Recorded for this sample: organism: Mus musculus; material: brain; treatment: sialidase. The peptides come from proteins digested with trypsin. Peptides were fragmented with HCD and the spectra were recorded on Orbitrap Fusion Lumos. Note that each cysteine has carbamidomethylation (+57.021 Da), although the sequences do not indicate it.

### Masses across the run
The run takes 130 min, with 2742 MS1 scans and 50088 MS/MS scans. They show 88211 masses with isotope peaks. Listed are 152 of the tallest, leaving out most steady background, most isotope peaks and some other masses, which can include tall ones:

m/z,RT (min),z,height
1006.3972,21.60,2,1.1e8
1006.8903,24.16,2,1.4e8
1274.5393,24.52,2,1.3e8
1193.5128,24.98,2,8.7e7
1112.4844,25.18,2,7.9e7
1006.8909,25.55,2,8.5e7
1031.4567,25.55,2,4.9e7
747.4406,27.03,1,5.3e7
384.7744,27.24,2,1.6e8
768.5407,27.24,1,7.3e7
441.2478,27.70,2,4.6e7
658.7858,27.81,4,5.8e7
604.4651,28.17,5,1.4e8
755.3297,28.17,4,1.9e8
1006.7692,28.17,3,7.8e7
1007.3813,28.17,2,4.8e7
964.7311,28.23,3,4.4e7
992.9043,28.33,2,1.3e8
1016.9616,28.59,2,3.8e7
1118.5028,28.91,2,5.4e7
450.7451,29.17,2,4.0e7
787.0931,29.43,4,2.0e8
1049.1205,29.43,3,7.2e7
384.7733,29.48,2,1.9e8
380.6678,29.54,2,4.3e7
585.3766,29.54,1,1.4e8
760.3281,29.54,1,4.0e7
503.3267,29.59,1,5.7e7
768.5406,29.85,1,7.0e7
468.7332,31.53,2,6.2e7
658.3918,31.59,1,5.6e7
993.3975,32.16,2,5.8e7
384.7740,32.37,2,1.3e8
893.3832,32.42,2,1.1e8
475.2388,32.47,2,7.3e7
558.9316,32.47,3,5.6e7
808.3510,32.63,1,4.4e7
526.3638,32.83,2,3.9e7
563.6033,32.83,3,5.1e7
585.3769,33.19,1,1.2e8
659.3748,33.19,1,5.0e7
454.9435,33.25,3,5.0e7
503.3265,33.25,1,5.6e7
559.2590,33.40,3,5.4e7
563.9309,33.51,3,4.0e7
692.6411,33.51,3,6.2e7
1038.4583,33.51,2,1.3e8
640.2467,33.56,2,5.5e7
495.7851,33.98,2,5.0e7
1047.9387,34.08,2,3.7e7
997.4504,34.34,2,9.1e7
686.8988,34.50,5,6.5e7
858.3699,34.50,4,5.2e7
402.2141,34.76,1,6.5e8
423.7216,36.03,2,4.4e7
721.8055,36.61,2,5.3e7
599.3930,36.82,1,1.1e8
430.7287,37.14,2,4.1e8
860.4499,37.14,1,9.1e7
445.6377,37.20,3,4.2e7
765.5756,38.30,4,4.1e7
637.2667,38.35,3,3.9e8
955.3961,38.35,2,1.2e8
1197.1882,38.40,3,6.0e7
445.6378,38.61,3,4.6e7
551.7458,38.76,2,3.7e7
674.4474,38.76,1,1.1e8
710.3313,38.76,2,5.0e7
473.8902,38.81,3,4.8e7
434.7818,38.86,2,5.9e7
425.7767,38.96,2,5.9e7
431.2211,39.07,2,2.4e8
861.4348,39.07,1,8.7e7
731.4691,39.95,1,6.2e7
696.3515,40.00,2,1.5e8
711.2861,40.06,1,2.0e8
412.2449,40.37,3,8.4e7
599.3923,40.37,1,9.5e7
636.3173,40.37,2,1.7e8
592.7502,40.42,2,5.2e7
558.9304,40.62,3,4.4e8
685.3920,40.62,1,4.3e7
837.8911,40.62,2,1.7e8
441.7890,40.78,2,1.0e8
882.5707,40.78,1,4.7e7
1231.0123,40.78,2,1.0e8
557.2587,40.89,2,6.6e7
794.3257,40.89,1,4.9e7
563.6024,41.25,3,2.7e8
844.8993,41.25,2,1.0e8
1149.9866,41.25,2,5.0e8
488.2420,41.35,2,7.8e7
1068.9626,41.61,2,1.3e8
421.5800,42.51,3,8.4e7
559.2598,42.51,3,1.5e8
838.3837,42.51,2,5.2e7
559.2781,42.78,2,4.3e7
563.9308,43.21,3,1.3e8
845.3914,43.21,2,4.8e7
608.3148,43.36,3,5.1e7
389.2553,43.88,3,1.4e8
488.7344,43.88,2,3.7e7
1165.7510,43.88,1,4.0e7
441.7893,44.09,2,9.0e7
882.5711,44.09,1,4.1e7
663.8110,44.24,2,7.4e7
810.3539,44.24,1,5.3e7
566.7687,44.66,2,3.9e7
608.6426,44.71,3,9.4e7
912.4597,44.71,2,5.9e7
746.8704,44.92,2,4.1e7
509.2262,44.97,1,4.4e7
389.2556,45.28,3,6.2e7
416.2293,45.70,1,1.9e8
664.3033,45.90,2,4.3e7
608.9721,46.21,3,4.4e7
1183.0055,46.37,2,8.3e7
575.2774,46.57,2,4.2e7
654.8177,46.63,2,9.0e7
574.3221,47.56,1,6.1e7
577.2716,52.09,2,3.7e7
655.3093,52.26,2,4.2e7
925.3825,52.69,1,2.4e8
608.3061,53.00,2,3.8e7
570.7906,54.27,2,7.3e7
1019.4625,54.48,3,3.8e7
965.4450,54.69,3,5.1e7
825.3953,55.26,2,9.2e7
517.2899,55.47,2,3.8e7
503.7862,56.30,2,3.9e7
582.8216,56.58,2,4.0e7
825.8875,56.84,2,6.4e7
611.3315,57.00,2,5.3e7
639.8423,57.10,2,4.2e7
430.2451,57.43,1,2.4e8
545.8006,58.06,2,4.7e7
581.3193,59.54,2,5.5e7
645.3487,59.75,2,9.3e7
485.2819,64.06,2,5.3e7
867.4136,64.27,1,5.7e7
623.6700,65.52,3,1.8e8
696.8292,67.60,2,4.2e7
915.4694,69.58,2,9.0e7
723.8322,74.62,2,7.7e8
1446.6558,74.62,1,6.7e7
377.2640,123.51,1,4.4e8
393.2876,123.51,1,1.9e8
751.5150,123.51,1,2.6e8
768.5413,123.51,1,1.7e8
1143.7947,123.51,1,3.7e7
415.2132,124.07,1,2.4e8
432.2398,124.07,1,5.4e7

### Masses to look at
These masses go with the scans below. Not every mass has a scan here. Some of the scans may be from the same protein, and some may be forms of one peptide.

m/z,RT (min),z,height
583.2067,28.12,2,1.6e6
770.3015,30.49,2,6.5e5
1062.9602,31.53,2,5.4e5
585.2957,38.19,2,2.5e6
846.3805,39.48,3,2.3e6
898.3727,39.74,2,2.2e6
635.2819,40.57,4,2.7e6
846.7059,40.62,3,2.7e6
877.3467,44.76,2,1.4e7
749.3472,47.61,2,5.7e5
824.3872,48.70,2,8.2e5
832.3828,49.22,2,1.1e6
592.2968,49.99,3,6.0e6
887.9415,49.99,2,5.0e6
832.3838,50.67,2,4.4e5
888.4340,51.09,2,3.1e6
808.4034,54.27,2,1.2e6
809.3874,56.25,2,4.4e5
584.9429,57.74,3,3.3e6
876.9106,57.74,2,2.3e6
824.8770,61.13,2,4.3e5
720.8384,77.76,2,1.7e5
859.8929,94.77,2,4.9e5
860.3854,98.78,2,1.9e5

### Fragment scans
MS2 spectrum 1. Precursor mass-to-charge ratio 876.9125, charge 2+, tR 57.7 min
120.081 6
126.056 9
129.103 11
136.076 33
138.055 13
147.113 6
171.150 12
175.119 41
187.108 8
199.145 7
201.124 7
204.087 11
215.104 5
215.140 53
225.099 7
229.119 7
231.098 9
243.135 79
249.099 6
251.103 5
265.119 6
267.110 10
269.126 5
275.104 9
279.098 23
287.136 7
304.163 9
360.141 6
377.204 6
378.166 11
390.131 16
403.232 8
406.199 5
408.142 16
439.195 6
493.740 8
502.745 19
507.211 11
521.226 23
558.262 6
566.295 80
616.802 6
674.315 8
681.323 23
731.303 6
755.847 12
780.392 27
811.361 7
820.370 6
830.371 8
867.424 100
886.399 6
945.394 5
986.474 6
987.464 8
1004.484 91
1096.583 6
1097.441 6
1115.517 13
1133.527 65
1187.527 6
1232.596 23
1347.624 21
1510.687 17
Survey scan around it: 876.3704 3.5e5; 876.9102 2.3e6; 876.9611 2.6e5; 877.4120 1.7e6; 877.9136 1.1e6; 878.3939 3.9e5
Proposed sequence: IEYN[+0.9840]VEHSVDYVER
How sure: 0.99
Other possibilities: none
From: Syntaxin-1B (Stx1b, P61264) (or a close relative)
Ions assigned:
- 136.076: Y immonium
- 175.119: y1
- 187.108: internal SV
- 201.124: internal VE-CO
- 215.104: internal N[+0.9840]V
- 215.140: a2
- 225.099: internal HS
- 229.119: internal VE
- 243.135: b2
- 249.099: internal EH-H2O
- 251.103: internal YN[+0.9840]-CO
- 267.110: internal EH
- 279.098: internal YN[+0.9840]
- 287.136: y2-NH3
- 304.163: y2
- 378.166: internal YN[+0.9840]V
- 390.131: internal EYN[+0.9840]-H2O
- 403.232: y3
- 406.199: b3
- 408.142: internal EYN[+0.9840]
- 439.195: internal HSVD
- 493.740: y8-H2O++
- 502.745: y8++
- 507.211: internal EYN[+0.9840]V
- 521.226: b4
- 558.262: y9-H2O++
- 566.295: y4
- 616.802: y10++
- 674.315: y11++
- 681.323: y5
- 755.847: y12++
- 780.392: y6
- 811.361: y13-H2O++
- 820.370: y13++
- 867.424: y7
- 886.399: b7
- 986.474: y8-H2O
- 987.464: y8-NH3
- 1004.484: y8
- 1115.517: y9-H2O
- 1133.527: y9
- 1187.527: b10
- 1232.596: y10
- 1347.624: y11
- 1510.687: y12

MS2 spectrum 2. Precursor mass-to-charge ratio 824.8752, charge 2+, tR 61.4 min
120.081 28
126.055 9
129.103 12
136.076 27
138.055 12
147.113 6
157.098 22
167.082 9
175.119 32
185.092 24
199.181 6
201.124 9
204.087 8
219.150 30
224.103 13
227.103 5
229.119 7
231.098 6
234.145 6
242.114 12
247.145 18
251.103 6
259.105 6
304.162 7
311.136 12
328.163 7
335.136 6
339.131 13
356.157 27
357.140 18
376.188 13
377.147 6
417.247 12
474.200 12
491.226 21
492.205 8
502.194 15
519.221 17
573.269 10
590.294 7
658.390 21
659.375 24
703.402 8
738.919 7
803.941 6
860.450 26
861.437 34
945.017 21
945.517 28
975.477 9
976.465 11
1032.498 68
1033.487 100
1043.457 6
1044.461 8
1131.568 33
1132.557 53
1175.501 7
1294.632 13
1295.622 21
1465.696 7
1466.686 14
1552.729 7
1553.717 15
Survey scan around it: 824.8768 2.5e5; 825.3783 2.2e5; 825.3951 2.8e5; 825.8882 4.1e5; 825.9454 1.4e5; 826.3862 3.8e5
Proposed sequence: FVEVMTEYN[+0.9840]ATQ[+0.9840]SK
How sure: 0.50
Other possibilities: none
From: Syntaxin-1B (Stx1b, P61264), if the peptide is right
Ions assigned:
- 120.081: F immonium
- 129.103: y1-H2O
- 136.076: Y immonium
- 147.113: y1
- 219.150: a2
- 234.145: y2
- 247.145: b2
- 376.188: b3
- 1043.457: y9
- 1044.461: y9 isotope

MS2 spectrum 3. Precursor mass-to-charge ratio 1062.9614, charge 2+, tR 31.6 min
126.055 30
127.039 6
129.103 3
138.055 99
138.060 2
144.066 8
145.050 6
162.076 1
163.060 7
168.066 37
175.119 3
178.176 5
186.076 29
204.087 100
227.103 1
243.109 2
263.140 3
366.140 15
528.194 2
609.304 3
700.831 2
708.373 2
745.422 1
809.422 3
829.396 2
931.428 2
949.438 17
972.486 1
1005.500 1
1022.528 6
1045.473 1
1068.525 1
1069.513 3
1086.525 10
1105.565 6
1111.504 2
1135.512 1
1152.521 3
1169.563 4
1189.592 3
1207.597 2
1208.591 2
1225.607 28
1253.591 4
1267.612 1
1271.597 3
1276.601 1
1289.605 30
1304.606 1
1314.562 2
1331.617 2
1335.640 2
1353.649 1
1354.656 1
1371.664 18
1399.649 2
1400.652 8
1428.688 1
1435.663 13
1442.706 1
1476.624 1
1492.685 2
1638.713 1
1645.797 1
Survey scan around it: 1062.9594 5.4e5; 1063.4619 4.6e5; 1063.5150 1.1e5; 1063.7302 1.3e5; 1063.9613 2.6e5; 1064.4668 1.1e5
Proposed sequence: NYTVVM[+15.9949]STR with an N-glycan of about 1038 Da, composition not settled
How sure: 0.90
Other possibilities: none
From: Mammalian ependymin-related protein 1 (Epdr1, Q99M71)
Ions assigned:
- 138.055: HexNAc fragment oxonium
- 144.066: HexNAc fragment oxonium
- 168.066: HexNAc-2H2O oxonium
- 175.119: y1
- 186.076: HexNAc-H2O oxonium
- 204.087: HexNAc oxonium
- 366.140: HexHexNAc oxonium
- 528.194: Hex2HexNAc oxonium
- 609.304: y5
- 708.373: y6
- 745.422: y7-CH4SO
- 809.422: y7
- 972.486: y8
- 1086.525: Y0
- 1289.605: Y1
- 1435.663: Y1+Fuc
- 1492.685: Y2

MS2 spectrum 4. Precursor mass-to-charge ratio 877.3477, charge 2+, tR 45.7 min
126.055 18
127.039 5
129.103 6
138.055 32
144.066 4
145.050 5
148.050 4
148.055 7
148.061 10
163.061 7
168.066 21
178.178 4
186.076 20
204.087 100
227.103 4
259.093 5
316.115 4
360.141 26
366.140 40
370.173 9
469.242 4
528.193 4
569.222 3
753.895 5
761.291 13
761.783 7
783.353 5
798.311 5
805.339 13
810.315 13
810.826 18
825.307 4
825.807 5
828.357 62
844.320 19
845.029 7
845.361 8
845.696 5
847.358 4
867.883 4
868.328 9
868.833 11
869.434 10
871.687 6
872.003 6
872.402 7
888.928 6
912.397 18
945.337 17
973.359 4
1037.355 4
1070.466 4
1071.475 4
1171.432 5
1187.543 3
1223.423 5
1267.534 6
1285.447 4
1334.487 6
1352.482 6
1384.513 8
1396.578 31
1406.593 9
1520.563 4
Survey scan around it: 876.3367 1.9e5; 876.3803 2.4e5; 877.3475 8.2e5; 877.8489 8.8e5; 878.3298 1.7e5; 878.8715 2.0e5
Proposed sequence: SAKDS[+79.9663]DDEEEVVHVD
How sure: 0.70
Other possibilities: none
From: Syntaxin-1B (Stx1b, P61264), if the peptide is right
Ions assigned:
- 370.173: y3
- 469.242: y4
- 761.291: b13++
- 798.311: y13++
- 810.826: b14++
- 828.357: prec-H3PO4++
- 868.833: prec-NH3++
- 1070.466: y9
- 1071.475: y9 isotope
- 1285.447: b11
- 1334.487: y11-H2O
- 1352.482: y11
- 1384.513: b12

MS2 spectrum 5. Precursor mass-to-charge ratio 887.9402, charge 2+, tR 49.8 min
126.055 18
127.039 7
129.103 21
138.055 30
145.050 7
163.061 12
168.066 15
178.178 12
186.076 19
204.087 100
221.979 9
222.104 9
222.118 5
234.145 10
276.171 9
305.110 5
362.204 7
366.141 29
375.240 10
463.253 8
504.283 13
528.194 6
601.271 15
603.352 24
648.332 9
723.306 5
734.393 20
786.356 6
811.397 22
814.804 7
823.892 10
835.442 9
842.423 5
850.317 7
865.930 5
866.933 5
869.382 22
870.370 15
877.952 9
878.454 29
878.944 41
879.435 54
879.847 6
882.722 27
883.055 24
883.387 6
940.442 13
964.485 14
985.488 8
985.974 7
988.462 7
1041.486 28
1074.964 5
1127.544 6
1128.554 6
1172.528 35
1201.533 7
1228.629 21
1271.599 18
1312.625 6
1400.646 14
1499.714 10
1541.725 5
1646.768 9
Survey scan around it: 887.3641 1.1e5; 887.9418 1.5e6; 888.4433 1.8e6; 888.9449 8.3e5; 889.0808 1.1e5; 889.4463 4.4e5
Proposed sequence: KFVEVMTEYNATQSK
How sure: 0.99
Other possibilities: none
From: Syntaxin-1B (Stx1b, P61264)
Ions assigned:
- 129.103: y1-H2O
- 234.145: y2
- 276.171: b2
- 362.204: y3
- 375.240: b3
- 463.253: y4
- 504.283: b4
- 603.352: b5
- 648.332: y6
- 734.393: b6
- 811.397: y7
- 823.892: y14++
- 835.442: b7
- 878.944: prec-H2O++
- 879.435: prec-NH3++
- 940.442: y8
- 964.485: b8
- 1041.486: y9
- 1127.544: b9
- 1128.554: b9 isotope
- 1172.528: y10
- 1271.599: y11
- 1312.625: b11
- 1400.646: y12
- 1499.714: y13
- 1541.725: b13
- 1646.768: y14

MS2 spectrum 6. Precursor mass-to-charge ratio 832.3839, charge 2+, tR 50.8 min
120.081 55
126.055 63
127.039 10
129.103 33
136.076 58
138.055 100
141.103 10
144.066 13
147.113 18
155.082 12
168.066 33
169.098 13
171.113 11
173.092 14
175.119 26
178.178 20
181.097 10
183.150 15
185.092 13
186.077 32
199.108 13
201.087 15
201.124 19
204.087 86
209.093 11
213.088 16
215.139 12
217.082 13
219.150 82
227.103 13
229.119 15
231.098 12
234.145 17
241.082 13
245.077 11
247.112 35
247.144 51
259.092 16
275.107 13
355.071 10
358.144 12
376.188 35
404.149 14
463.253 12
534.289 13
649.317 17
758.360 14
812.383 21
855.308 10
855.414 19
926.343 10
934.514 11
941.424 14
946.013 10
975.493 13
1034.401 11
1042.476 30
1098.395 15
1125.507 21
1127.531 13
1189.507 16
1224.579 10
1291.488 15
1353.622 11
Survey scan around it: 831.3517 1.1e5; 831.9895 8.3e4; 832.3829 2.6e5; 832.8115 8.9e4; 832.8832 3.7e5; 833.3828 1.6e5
Proposed sequence: FVEVM[+15.9949]TEYN[+0.9840]ATQSK
How sure: 0.99
Other possibilities: none
From: Syntaxin-1B (Stx1b, P61264)
Ions assigned:
- 120.081: F immonium
- 129.103: y1-H2O
- 136.076: Y immonium
- 147.113: y1
- 219.150: a2
- 234.145: y2
- 247.144: b2
- 376.188: b3
- 463.253: y4
- 534.289: y5
- 649.317: y6
- 812.383: y7
- 941.424: y8
- 1042.476: y9
- 1125.507: y10-CH4SO
- 1189.507: y10
- 1224.579: y11-CH4SO
- 1353.622: y12-CH4SO

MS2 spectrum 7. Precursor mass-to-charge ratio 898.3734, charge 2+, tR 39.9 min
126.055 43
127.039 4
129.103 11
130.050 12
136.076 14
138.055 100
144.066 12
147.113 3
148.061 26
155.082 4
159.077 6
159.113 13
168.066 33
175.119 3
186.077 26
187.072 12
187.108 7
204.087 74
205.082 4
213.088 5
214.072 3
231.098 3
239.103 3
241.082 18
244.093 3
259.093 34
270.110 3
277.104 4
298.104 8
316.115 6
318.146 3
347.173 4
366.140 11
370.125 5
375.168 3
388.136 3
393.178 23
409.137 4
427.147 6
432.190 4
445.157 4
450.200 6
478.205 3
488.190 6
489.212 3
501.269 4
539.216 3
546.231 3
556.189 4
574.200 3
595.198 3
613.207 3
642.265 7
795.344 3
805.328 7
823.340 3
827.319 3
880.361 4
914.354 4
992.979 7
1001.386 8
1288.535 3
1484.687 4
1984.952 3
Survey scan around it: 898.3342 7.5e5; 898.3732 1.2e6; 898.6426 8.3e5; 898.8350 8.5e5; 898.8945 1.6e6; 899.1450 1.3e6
Proposed sequence: none found

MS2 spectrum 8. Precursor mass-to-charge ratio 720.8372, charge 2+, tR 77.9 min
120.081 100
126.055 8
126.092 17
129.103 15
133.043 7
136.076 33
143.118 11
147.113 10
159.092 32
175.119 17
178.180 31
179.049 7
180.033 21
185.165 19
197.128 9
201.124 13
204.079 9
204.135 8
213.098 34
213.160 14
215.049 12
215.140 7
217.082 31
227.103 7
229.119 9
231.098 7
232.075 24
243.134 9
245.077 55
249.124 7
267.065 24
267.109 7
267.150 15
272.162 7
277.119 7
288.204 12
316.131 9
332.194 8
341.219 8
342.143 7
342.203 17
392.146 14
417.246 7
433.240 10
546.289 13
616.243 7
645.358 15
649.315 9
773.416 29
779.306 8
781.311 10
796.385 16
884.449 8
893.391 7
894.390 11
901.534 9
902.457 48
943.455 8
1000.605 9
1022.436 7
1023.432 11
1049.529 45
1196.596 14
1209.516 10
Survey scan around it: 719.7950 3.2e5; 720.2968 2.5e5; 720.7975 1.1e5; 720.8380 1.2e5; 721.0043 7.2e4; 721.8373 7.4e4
Proposed sequence: DEFFEQVEEIR
How sure: 0.99
Other possibilities: none
From: Syntaxin-1B (Stx1b, P61264) (or a close relative)
Ions assigned:
- 120.081: F immonium
- 175.119: y1
- 217.082: a2
- 245.077: b2
- 288.204: y2
- 392.146: b3
- 417.246: y3
- 546.289: y4
- 645.358: y5
- 773.416: y6
- 884.449: y7-H2O
- 902.457: y7
- 1049.529: y8
- 1196.596: y9

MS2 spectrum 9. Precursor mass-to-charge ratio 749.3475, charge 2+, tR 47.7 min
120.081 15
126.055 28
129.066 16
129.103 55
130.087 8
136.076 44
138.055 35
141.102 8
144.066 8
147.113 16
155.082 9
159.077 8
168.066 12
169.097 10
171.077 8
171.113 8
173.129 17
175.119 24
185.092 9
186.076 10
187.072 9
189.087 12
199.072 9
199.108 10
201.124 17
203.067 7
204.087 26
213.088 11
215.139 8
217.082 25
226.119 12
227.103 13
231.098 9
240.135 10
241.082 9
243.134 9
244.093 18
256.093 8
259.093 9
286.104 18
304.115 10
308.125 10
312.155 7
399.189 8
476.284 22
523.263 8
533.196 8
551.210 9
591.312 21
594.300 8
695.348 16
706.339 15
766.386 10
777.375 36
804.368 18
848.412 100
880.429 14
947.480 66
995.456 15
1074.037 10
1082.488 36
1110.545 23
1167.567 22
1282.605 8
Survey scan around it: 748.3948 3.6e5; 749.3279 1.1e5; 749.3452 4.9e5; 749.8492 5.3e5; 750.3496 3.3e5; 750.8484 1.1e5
Proposed sequence: GADSGYVAADDTLSR
How sure: 0.99
Other possibilities: none
From: Syntaphilin (Snph, Q80U23)
Ions assigned:
- 129.066: b2
- 136.076: Y immonium
- 175.119: y1
- 244.093: b3
- 308.125: internal SGY
- 476.284: y4
- 533.196: b6-H2O
- 551.210: b6
- 591.312: y5
- 706.339: y6
- 777.375: y7
- 848.412: y8
- 947.480: y9
- 1110.545: y10
- 1167.567: y11

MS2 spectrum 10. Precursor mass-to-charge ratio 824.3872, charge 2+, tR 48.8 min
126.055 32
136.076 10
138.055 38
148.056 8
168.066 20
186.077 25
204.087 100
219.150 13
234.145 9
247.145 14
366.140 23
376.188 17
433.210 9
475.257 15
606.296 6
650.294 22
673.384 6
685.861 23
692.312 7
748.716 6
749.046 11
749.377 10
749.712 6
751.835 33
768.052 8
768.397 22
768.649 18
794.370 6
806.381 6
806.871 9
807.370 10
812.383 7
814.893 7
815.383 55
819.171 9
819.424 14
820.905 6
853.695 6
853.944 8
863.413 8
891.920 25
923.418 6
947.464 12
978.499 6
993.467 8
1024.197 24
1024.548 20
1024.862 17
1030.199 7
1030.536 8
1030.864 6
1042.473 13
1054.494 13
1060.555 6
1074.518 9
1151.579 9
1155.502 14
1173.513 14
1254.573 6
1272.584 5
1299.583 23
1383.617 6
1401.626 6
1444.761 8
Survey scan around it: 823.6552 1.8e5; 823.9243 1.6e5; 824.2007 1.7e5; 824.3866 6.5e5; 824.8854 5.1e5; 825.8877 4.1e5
Proposed sequence: FVEVMTEYN[+0.9840]ATQSK
How sure: 0.45
Other possibilities: FVEVMTEYNATQ[+0.9840]SK, 0.40
Localization is not certain.
From: Syntaxin-1B (Stx1b, P61264)
Ions assigned for the first candidate:
- 136.076: Y immonium
- 219.150: a2
- 234.145: y2
- 247.145: b2
- 376.188: b3
- 475.257: b4
- 606.296: b5
- 692.312: y12-H2O++
- 794.370: y7-H2O
- 812.383: y7
- 815.383: prec-H2O++
- 923.418: y8-H2O
- 1042.473: y9
- 1155.502: y10-H2O
- 1173.513: y10
- 1254.573: y11-H2O
- 1272.584: y11
- 1383.617: y12-H2O
- 1401.626: y12

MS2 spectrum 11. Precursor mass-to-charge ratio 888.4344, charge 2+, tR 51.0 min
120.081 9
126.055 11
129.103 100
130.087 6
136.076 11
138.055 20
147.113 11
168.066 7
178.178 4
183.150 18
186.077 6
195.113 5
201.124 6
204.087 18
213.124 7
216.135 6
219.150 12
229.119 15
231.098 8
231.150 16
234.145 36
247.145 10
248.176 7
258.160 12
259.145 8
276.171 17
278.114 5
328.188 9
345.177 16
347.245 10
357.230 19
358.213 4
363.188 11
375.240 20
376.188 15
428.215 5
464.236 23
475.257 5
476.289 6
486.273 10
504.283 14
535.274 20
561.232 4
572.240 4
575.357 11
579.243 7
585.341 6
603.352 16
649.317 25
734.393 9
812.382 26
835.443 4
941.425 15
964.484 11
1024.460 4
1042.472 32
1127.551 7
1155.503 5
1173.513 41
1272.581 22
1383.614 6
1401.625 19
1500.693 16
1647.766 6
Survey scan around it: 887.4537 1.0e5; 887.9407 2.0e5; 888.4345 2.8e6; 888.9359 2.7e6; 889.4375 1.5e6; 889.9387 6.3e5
Against scan 5, the neutral mass is about 0.99 Da heavier. Shared peaks include scan 5's b3, b4, b5, b6, b7, b8, b9 and y2. Moved by the same mass: scan 5's y3 to 363.188, y4 to 464.236, y6 to 649.317, y7 to 812.382, y8 to 941.425.
Proposed sequence: KFVEVMTEYNATQ[+0.9840]SK
How sure: 0.99
Other possibilities: none
From: Syntaxin-1B (Stx1b, P61264)
Ions assigned:
- 120.081: F immonium
- 129.103: y1-H2O
- 130.087: y1-NH3
- 136.076: Y immonium
- 147.113: y1
- 201.124: internal VE-CO
- 216.135: y2-H2O
- 219.150: internal FV-CO
- 229.119: internal VE
- 231.098: internal TE
- 234.145: y2
- 247.145: internal FV
- 248.176: a2
- 258.160: b2-H2O
- 259.145: b2-NH3
- 276.171: b2
- 278.114: internal YN
- 328.188: internal VEV
- 345.177: y3-H2O
- 347.245: a3
- 357.230: b3-H2O
- 358.213: b3-NH3
- 363.188: y3
- 375.240: b3
- 376.188: internal FVE
- 464.236: y4
- 475.257: internal FVEV
- 476.289: a4
- 486.273: b4-H2O
- 504.283: b4
- 535.274: y5
- 575.357: a5
- 585.341: b5-H2O
- 603.352: b5
- 649.317: y6
- 734.393: b6
- 812.382: y7
- 835.443: b7
- 941.425: y8
- 964.484: b8
- 1024.460: y9-H2O
- 1042.472: y9
- 1127.551: b9
- 1155.503: y10-H2O
- 1173.513: y10
- 1272.581: y11
- 1383.614: y12-H2O
- 1401.625: y12
- 1500.693: y13
- 1647.766: y14

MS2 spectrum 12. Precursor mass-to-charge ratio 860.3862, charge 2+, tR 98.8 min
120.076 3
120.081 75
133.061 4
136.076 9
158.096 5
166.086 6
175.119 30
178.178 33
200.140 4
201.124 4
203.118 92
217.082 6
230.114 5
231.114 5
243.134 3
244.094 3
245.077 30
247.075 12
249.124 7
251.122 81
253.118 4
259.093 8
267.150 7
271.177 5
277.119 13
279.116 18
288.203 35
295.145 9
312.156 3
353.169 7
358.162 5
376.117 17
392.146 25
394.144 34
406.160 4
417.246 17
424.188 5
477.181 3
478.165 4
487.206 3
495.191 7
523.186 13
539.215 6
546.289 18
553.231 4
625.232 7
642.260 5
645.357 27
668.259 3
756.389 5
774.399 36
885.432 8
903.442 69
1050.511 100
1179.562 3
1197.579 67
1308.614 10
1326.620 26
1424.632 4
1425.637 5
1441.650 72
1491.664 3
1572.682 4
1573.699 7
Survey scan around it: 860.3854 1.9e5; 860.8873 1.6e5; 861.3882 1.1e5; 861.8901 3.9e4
Against scan 8, this peptide measures about 279.10 Da heavier. Recurring here: scan 8's y1, y2, y3, y4 and y5.
Proposed sequence: FMDEFFEQ[+0.9840]VEEIR
How sure: 0.99
Other possibilities: none
From: Syntaxin-1B (Stx1b, P61264) (or a close relative)
Ions assigned:
- 120.081: F immonium
- 175.119: y1
- 217.082: internal DE-CO
- 243.134: internal EI
- 245.077: internal DE
- 247.075: internal MD
- 249.124: internal EF-CO
- 251.122: a2
- 259.093: internal EQ[+0.9840]
- 267.150: internal FF-CO
- 271.177: y2-NH3
- 277.119: internal EF
- 279.116: b2
- 288.203: y2
- 295.145: internal FF
- 358.162: internal EQ[+0.9840]V
- 376.117: internal MDE
- 392.146: internal DEF
- 394.144: b3
- 406.160: internal FEQ[+0.9840]
- 417.246: y3
- 424.188: internal EFF
- 487.206: internal EQ[+0.9840]VE
- 495.191: a4
- 523.186: b4
- 539.215: internal DEFF
- 546.289: y4
- 553.231: internal EFFE
- 645.357: y5
- 756.389: y6-H2O
- 774.399: y6
- 885.432: y7-H2O
- 903.442: y7
- 1050.511: y8
- 1179.562: y9-H2O
- 1197.579: y9
- 1308.614: y10-H2O
- 1326.620: y10
- 1424.632: y11-NH3
- 1425.637: y11-NH3 isotope
- 1441.650: y11
- 1572.682: y12

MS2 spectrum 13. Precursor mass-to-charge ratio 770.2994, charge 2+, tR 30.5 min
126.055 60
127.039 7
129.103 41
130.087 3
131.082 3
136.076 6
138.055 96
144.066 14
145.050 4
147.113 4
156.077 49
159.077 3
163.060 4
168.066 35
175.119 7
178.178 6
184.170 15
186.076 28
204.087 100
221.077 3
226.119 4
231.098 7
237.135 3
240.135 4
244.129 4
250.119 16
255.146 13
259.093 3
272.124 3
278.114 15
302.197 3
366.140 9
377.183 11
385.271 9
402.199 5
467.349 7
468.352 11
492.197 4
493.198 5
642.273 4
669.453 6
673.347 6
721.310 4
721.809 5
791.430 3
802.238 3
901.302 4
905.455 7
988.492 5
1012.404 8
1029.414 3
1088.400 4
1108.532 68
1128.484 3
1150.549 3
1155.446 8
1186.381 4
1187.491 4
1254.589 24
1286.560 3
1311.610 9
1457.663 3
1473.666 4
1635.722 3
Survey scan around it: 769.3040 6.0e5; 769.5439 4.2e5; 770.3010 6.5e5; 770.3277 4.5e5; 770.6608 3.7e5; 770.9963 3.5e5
Proposed sequence: SAKDS[+79.9663]DDEEEVVH
How sure: 0.90
Other possibilities: none
From: Syntaxin-1B (Stx1b, P61264)
Ions assigned:
- 131.082: a2
- 156.077: y1
- 159.077: b2
- 237.135: y2-H2O
- 255.146: y2
- 402.199: b4
- 642.273: y11-H3PO4++
- 721.310: prec-H3PO4++
- 721.809: prec-H3PO4++ isotope
- 1088.400: b10-H3PO4
- 1155.446: y10-H3PO4
- 1186.381: b10

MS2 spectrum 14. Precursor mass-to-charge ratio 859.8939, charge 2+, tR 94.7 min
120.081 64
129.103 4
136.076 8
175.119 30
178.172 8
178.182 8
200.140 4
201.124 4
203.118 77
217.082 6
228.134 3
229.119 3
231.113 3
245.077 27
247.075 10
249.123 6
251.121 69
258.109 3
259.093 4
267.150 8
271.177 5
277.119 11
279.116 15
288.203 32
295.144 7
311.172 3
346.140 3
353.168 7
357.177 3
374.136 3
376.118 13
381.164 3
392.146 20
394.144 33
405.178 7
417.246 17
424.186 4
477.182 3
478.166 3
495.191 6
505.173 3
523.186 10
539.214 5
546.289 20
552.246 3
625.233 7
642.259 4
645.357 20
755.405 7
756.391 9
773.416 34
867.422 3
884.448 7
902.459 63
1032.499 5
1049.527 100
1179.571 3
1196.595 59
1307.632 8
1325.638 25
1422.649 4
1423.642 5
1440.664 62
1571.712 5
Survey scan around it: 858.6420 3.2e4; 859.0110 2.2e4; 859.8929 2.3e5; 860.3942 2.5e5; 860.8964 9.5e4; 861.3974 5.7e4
Against scan 12, this peptide measures about 0.98 Da lighter. Shared peaks include scan 12's b2, b3, b4, y1, y2, y3, y4 and y5. Shifted by that mass: that scan's y6 to 773.416, y7 to 902.459, y8 to 1049.527, y9 to 1196.595, y10 to 1325.638.
Proposed sequence: FMDEFFEQVEEIR
How sure: 0.99
Other possibilities: none
From: Syntaxin-1B (Stx1b, P61264) (or a close relative)
Ions assigned:
- 120.081: F immonium
- 175.119: y1
- 200.140: internal QV-CO
- 201.124: internal VE-CO
- 217.082: internal DE-CO
- 228.134: internal QV
- 229.119: internal VE
- 245.077: internal DE
- 247.075: internal MD
- 249.123: internal EF-CO
- 251.121: a2
- 258.109: internal EQ
- 259.093: internal EE
- 267.150: internal FF-CO
- 271.177: y2-NH3
- 277.119: internal EF
- 279.116: b2
- 288.203: y2
- 295.144: internal FF
- 357.177: internal EQV
- 374.136: internal DEF-H2O
- 376.118: internal MDE
- 392.146: internal DEF
- 394.144: b3
- 405.178: internal FEQ
- 417.246: y3
- 424.186: internal EFF
- 495.191: a4
- 505.173: b4-H2O
- 523.186: b4
- 539.214: internal DEFF
- 546.289: y4
- 552.246: internal FFEQ
- 645.357: y5
- 755.405: y6-H2O
- 756.391: y6-NH3
- 773.416: y6
- 884.448: y7-H2O
- 902.459: y7
- 1032.499: y8-NH3
- 1049.527: y8
- 1179.571: y9-NH3
- 1196.595: y9
- 1307.632: y10-H2O
- 1325.638: y10
- 1422.649: y11-H2O
- 1423.642: y11-NH3
- 1440.664: y11
- 1571.712: y12

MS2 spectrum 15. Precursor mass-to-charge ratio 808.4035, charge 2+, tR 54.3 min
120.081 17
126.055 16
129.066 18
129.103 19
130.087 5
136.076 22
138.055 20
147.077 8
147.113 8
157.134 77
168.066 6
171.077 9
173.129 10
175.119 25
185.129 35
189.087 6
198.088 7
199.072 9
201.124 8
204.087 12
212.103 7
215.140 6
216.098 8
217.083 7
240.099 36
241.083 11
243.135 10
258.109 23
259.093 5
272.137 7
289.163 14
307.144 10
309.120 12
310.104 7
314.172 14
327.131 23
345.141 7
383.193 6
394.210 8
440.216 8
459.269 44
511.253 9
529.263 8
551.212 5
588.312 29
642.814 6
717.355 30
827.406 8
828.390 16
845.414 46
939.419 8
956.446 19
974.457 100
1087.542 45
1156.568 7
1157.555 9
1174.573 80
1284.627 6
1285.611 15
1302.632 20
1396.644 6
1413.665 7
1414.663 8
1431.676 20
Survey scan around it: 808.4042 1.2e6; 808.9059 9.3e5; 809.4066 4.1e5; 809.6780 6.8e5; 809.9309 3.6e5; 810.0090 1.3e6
Proposed sequence: AIEQSIEQEEGLNR
How sure: 0.99
Other possibilities: none
From: Syntaxin-1B (Stx1b, P61264)
Ions assigned:
- 157.134: a2
- 173.129: internal SI-CO
- 175.119: y1
- 185.129: b2
- 198.088: internal QS-H2O
- 201.124: internal SI
- 215.140: internal IE-CO
- 216.098: internal QS
- 240.099: internal EQ-H2O
- 241.083: internal EE-H2O
- 243.135: internal IE
- 258.109: internal EQ
- 259.093: internal EE
- 272.137: y2-NH3
- 289.163: y2
- 314.172: b3
- 327.131: internal EQS-H2O
- 345.141: internal EQS
- 459.269: y4
- 511.253: b5-H2O
- 529.263: b5
- 588.312: y5
- 642.814: y11-H2O++
- 717.355: y6
- 827.406: y7-H2O
- 828.390: y7-NH3
- 845.414: y7
- 956.446: y8-H2O
- 974.457: y8
- 1087.542: y9
- 1156.568: y10-H2O
- 1174.573: y10
- 1284.627: y11-H2O
- 1285.611: y11-NH3
- 1302.632: y11
- 1413.665: y12-H2O
- 1414.663: y12-H2O isotope
- 1431.676: y12

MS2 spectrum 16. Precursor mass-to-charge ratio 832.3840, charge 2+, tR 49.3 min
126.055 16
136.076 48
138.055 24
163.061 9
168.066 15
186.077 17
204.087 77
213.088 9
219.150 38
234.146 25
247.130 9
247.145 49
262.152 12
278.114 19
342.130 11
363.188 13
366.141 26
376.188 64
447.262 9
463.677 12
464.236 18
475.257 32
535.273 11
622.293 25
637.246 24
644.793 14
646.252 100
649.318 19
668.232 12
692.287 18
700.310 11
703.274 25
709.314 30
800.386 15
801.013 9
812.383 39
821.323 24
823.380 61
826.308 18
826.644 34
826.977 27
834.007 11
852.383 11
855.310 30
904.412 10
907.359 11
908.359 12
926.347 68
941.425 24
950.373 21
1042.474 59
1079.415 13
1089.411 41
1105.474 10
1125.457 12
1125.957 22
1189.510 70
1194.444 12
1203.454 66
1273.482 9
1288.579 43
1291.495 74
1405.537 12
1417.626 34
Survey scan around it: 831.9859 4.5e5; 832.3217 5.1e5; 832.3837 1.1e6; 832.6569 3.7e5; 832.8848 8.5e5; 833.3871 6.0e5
Same precursor as scan 6. A modification may sit on another residue here, which would move the fragments between the two sites. Shared peaks include scan 6's b2, b3, y2, y6, y7, y8, y9 and y10.
Proposed sequence: FVEVM[+15.9949]TEYNATQ[+0.9840]SK
How sure: 0.99
Other possibilities: none
From: Syntaxin-1B (Stx1b, P61264)
Ions assigned:
- 136.076: Y immonium
- 219.150: a2
- 234.146: y2
- 247.145: b2
- 278.114: internal YN
- 363.188: y3
- 376.188: b3
- 447.262: a4
- 464.236: y4
- 475.257: b4
- 535.273: y5
- 622.293: b5
- 644.793: y11++
- 649.318: y6
- 700.310: y12-H2O++
- 709.314: y12++
- 800.386: prec-CH4SO++
- 812.383: y7
- 823.380: prec-H2O++
- 852.383: b7
- 941.425: y8
- 1042.474: y9
- 1189.510: y10
- 1288.579: y11
- 1417.626: y12

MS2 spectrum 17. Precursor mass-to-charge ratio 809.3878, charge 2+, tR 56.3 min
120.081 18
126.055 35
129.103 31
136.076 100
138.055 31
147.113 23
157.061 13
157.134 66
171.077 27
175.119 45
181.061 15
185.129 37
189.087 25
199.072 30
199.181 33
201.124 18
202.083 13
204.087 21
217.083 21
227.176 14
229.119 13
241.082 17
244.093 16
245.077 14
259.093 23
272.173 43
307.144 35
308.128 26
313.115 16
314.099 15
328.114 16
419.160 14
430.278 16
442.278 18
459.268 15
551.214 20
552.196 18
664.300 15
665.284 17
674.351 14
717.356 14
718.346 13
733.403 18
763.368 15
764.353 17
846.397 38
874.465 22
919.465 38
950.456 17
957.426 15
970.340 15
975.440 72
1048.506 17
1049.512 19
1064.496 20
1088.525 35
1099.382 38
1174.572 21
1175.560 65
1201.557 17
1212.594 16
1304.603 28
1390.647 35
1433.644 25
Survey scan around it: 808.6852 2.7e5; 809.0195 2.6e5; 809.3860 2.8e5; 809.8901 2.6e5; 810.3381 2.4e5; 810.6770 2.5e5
Relative to scan 15, the neutral mass is about 1.97 Da heavier. The peaks in common include that scan's b2, y1, y4 and y6. Shifted by that mass: scan 15's y11 to 1304.603, y12 to 1433.644.
Proposed sequence: AIEQ[+0.9840]SIEQ[+0.9840]EEGLNR
How sure: 0.98
Other possibilities: none
From: Syntaxin-1B (Stx1b, P61264)
Ions assigned:
- 157.134: a2
- 175.119: y1
- 185.129: b2
- 459.268: y4
- 717.356: y6
- 846.397: y7
- 957.426: y8-H2O
- 975.440: y8
- 1088.525: y9
- 1175.560: y10
- 1304.603: y11
- 1433.644: y12

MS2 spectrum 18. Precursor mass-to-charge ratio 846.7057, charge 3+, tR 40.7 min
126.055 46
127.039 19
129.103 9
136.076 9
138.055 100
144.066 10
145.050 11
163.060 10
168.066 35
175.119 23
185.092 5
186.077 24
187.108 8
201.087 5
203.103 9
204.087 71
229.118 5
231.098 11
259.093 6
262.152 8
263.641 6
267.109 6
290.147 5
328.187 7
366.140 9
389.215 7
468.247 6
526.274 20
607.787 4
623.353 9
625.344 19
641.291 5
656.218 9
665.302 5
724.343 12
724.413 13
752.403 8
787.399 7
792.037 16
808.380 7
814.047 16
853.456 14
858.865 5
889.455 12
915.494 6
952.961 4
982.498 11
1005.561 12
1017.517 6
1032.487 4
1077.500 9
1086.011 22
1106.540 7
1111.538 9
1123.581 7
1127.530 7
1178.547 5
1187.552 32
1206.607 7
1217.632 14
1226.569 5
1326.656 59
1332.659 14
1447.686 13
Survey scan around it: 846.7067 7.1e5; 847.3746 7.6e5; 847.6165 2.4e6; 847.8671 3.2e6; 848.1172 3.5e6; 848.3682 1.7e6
Proposed sequence: TQ[+0.9840]ELRS[+79.9663]AKDSDDEEEVVHVDR
How sure: 0.90
Other possibilities: none
From: Syntaxin-1B (Stx1b, P61264)
Ions assigned:
- 175.119: y1
- 203.103: a2
- 231.098: b2
- 263.641: y4++
- 290.147: y2
- 328.187: internal EVV
- 389.215: y3
- 526.274: y4
- 607.787: b11-H3PO4++
- 625.344: y5
- 665.302: b12-H3PO4++
- 724.413: y6
- 814.047: prec-H3PO4+++
- 853.456: y7
- 858.865: b15-H3PO4++
- 982.498: y8
- 1111.538: y9
- 1226.569: y10

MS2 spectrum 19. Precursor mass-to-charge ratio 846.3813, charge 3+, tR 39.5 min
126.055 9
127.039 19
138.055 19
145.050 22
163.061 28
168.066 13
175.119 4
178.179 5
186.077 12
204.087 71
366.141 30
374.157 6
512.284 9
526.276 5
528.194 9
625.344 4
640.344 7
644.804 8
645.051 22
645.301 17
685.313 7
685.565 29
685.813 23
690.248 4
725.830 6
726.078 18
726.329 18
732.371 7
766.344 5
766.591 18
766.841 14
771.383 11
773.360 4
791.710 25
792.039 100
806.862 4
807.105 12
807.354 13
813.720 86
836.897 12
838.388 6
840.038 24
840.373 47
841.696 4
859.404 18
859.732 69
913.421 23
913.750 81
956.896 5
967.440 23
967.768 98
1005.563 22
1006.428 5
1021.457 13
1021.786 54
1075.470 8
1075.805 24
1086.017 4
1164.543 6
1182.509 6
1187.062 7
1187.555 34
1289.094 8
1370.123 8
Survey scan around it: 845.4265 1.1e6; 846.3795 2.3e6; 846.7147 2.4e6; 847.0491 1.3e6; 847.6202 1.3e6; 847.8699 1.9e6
Proposed sequence: unidentified

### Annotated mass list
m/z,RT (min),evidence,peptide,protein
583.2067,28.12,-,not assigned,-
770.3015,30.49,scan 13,SAKDS[+79.9663]DDEEEVVH,Stx1b
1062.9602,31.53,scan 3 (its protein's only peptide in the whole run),NYTVVM[+15.9949]STR carrying about 1038 Da of N-glycan of unsettled composition,Epdr1 (rests on one peptide)
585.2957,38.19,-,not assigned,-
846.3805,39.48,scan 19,not assigned,-
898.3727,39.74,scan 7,not assigned,-
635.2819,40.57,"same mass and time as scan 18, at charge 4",TQ[+0.9840]ELRS[+79.9663]AKDSDDEEEVVHVDR,Stx1b
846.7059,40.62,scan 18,TQ[+0.9840]ELRS[+79.9663]AKDSDDEEEVVHVDR,Stx1b
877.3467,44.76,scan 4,SAKDS[+79.9663]DDEEEVVHVD (uncertain),"Stx1b, if the peptide is right"
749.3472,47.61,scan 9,GADSGYVAADDTLSR,Snph
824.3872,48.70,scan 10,FVEVMTEYN[+0.9840]ATQSK (site uncertain),Stx1b
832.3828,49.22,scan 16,FVEVM[+15.9949]TEYNATQ[+0.9840]SK,Stx1b
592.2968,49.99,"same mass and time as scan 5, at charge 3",KFVEVMTEYNATQSK,Stx1b
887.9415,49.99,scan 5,KFVEVMTEYNATQSK,Stx1b
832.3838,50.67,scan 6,FVEVM[+15.9949]TEYN[+0.9840]ATQSK,Stx1b
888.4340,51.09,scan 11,KFVEVMTEYNATQ[+0.9840]SK,Stx1b
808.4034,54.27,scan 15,AIEQSIEQEEGLNR,Stx1b
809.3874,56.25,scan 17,AIEQ[+0.9840]SIEQ[+0.9840]EEGLNR,Stx1b
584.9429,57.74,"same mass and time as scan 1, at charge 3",IEYN[+0.9840]VEHSVDYVER,Stx1b (or a close relative)
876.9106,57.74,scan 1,IEYN[+0.9840]VEHSVDYVER,Stx1b (or a close relative)
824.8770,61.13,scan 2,FVEVMTEYN[+0.9840]ATQ[+0.9840]SK (uncertain),"Stx1b, if the peptide is right"
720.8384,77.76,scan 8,DEFFEQVEEIR,Stx1b (or a close relative)
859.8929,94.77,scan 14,FMDEFFEQVEEIR,Stx1b (or a close relative)
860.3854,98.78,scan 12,FMDEFFEQ[+0.9840]VEEIR,Stx1b (or a close relative)

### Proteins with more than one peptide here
- Scans 1, 5, 6, 8, 10, 11, 12, 13, 14, 15, 16, 17 and 18: 8 peptides of Syntaxin-1B (Stx1b, P61264). These scans cover residues 5-25, 28-40, 94-107, 125-139 and 232-245 of its 288 residues. 3 of the peptides could also come from a close relative. Scans 2 and 4 may belong here too.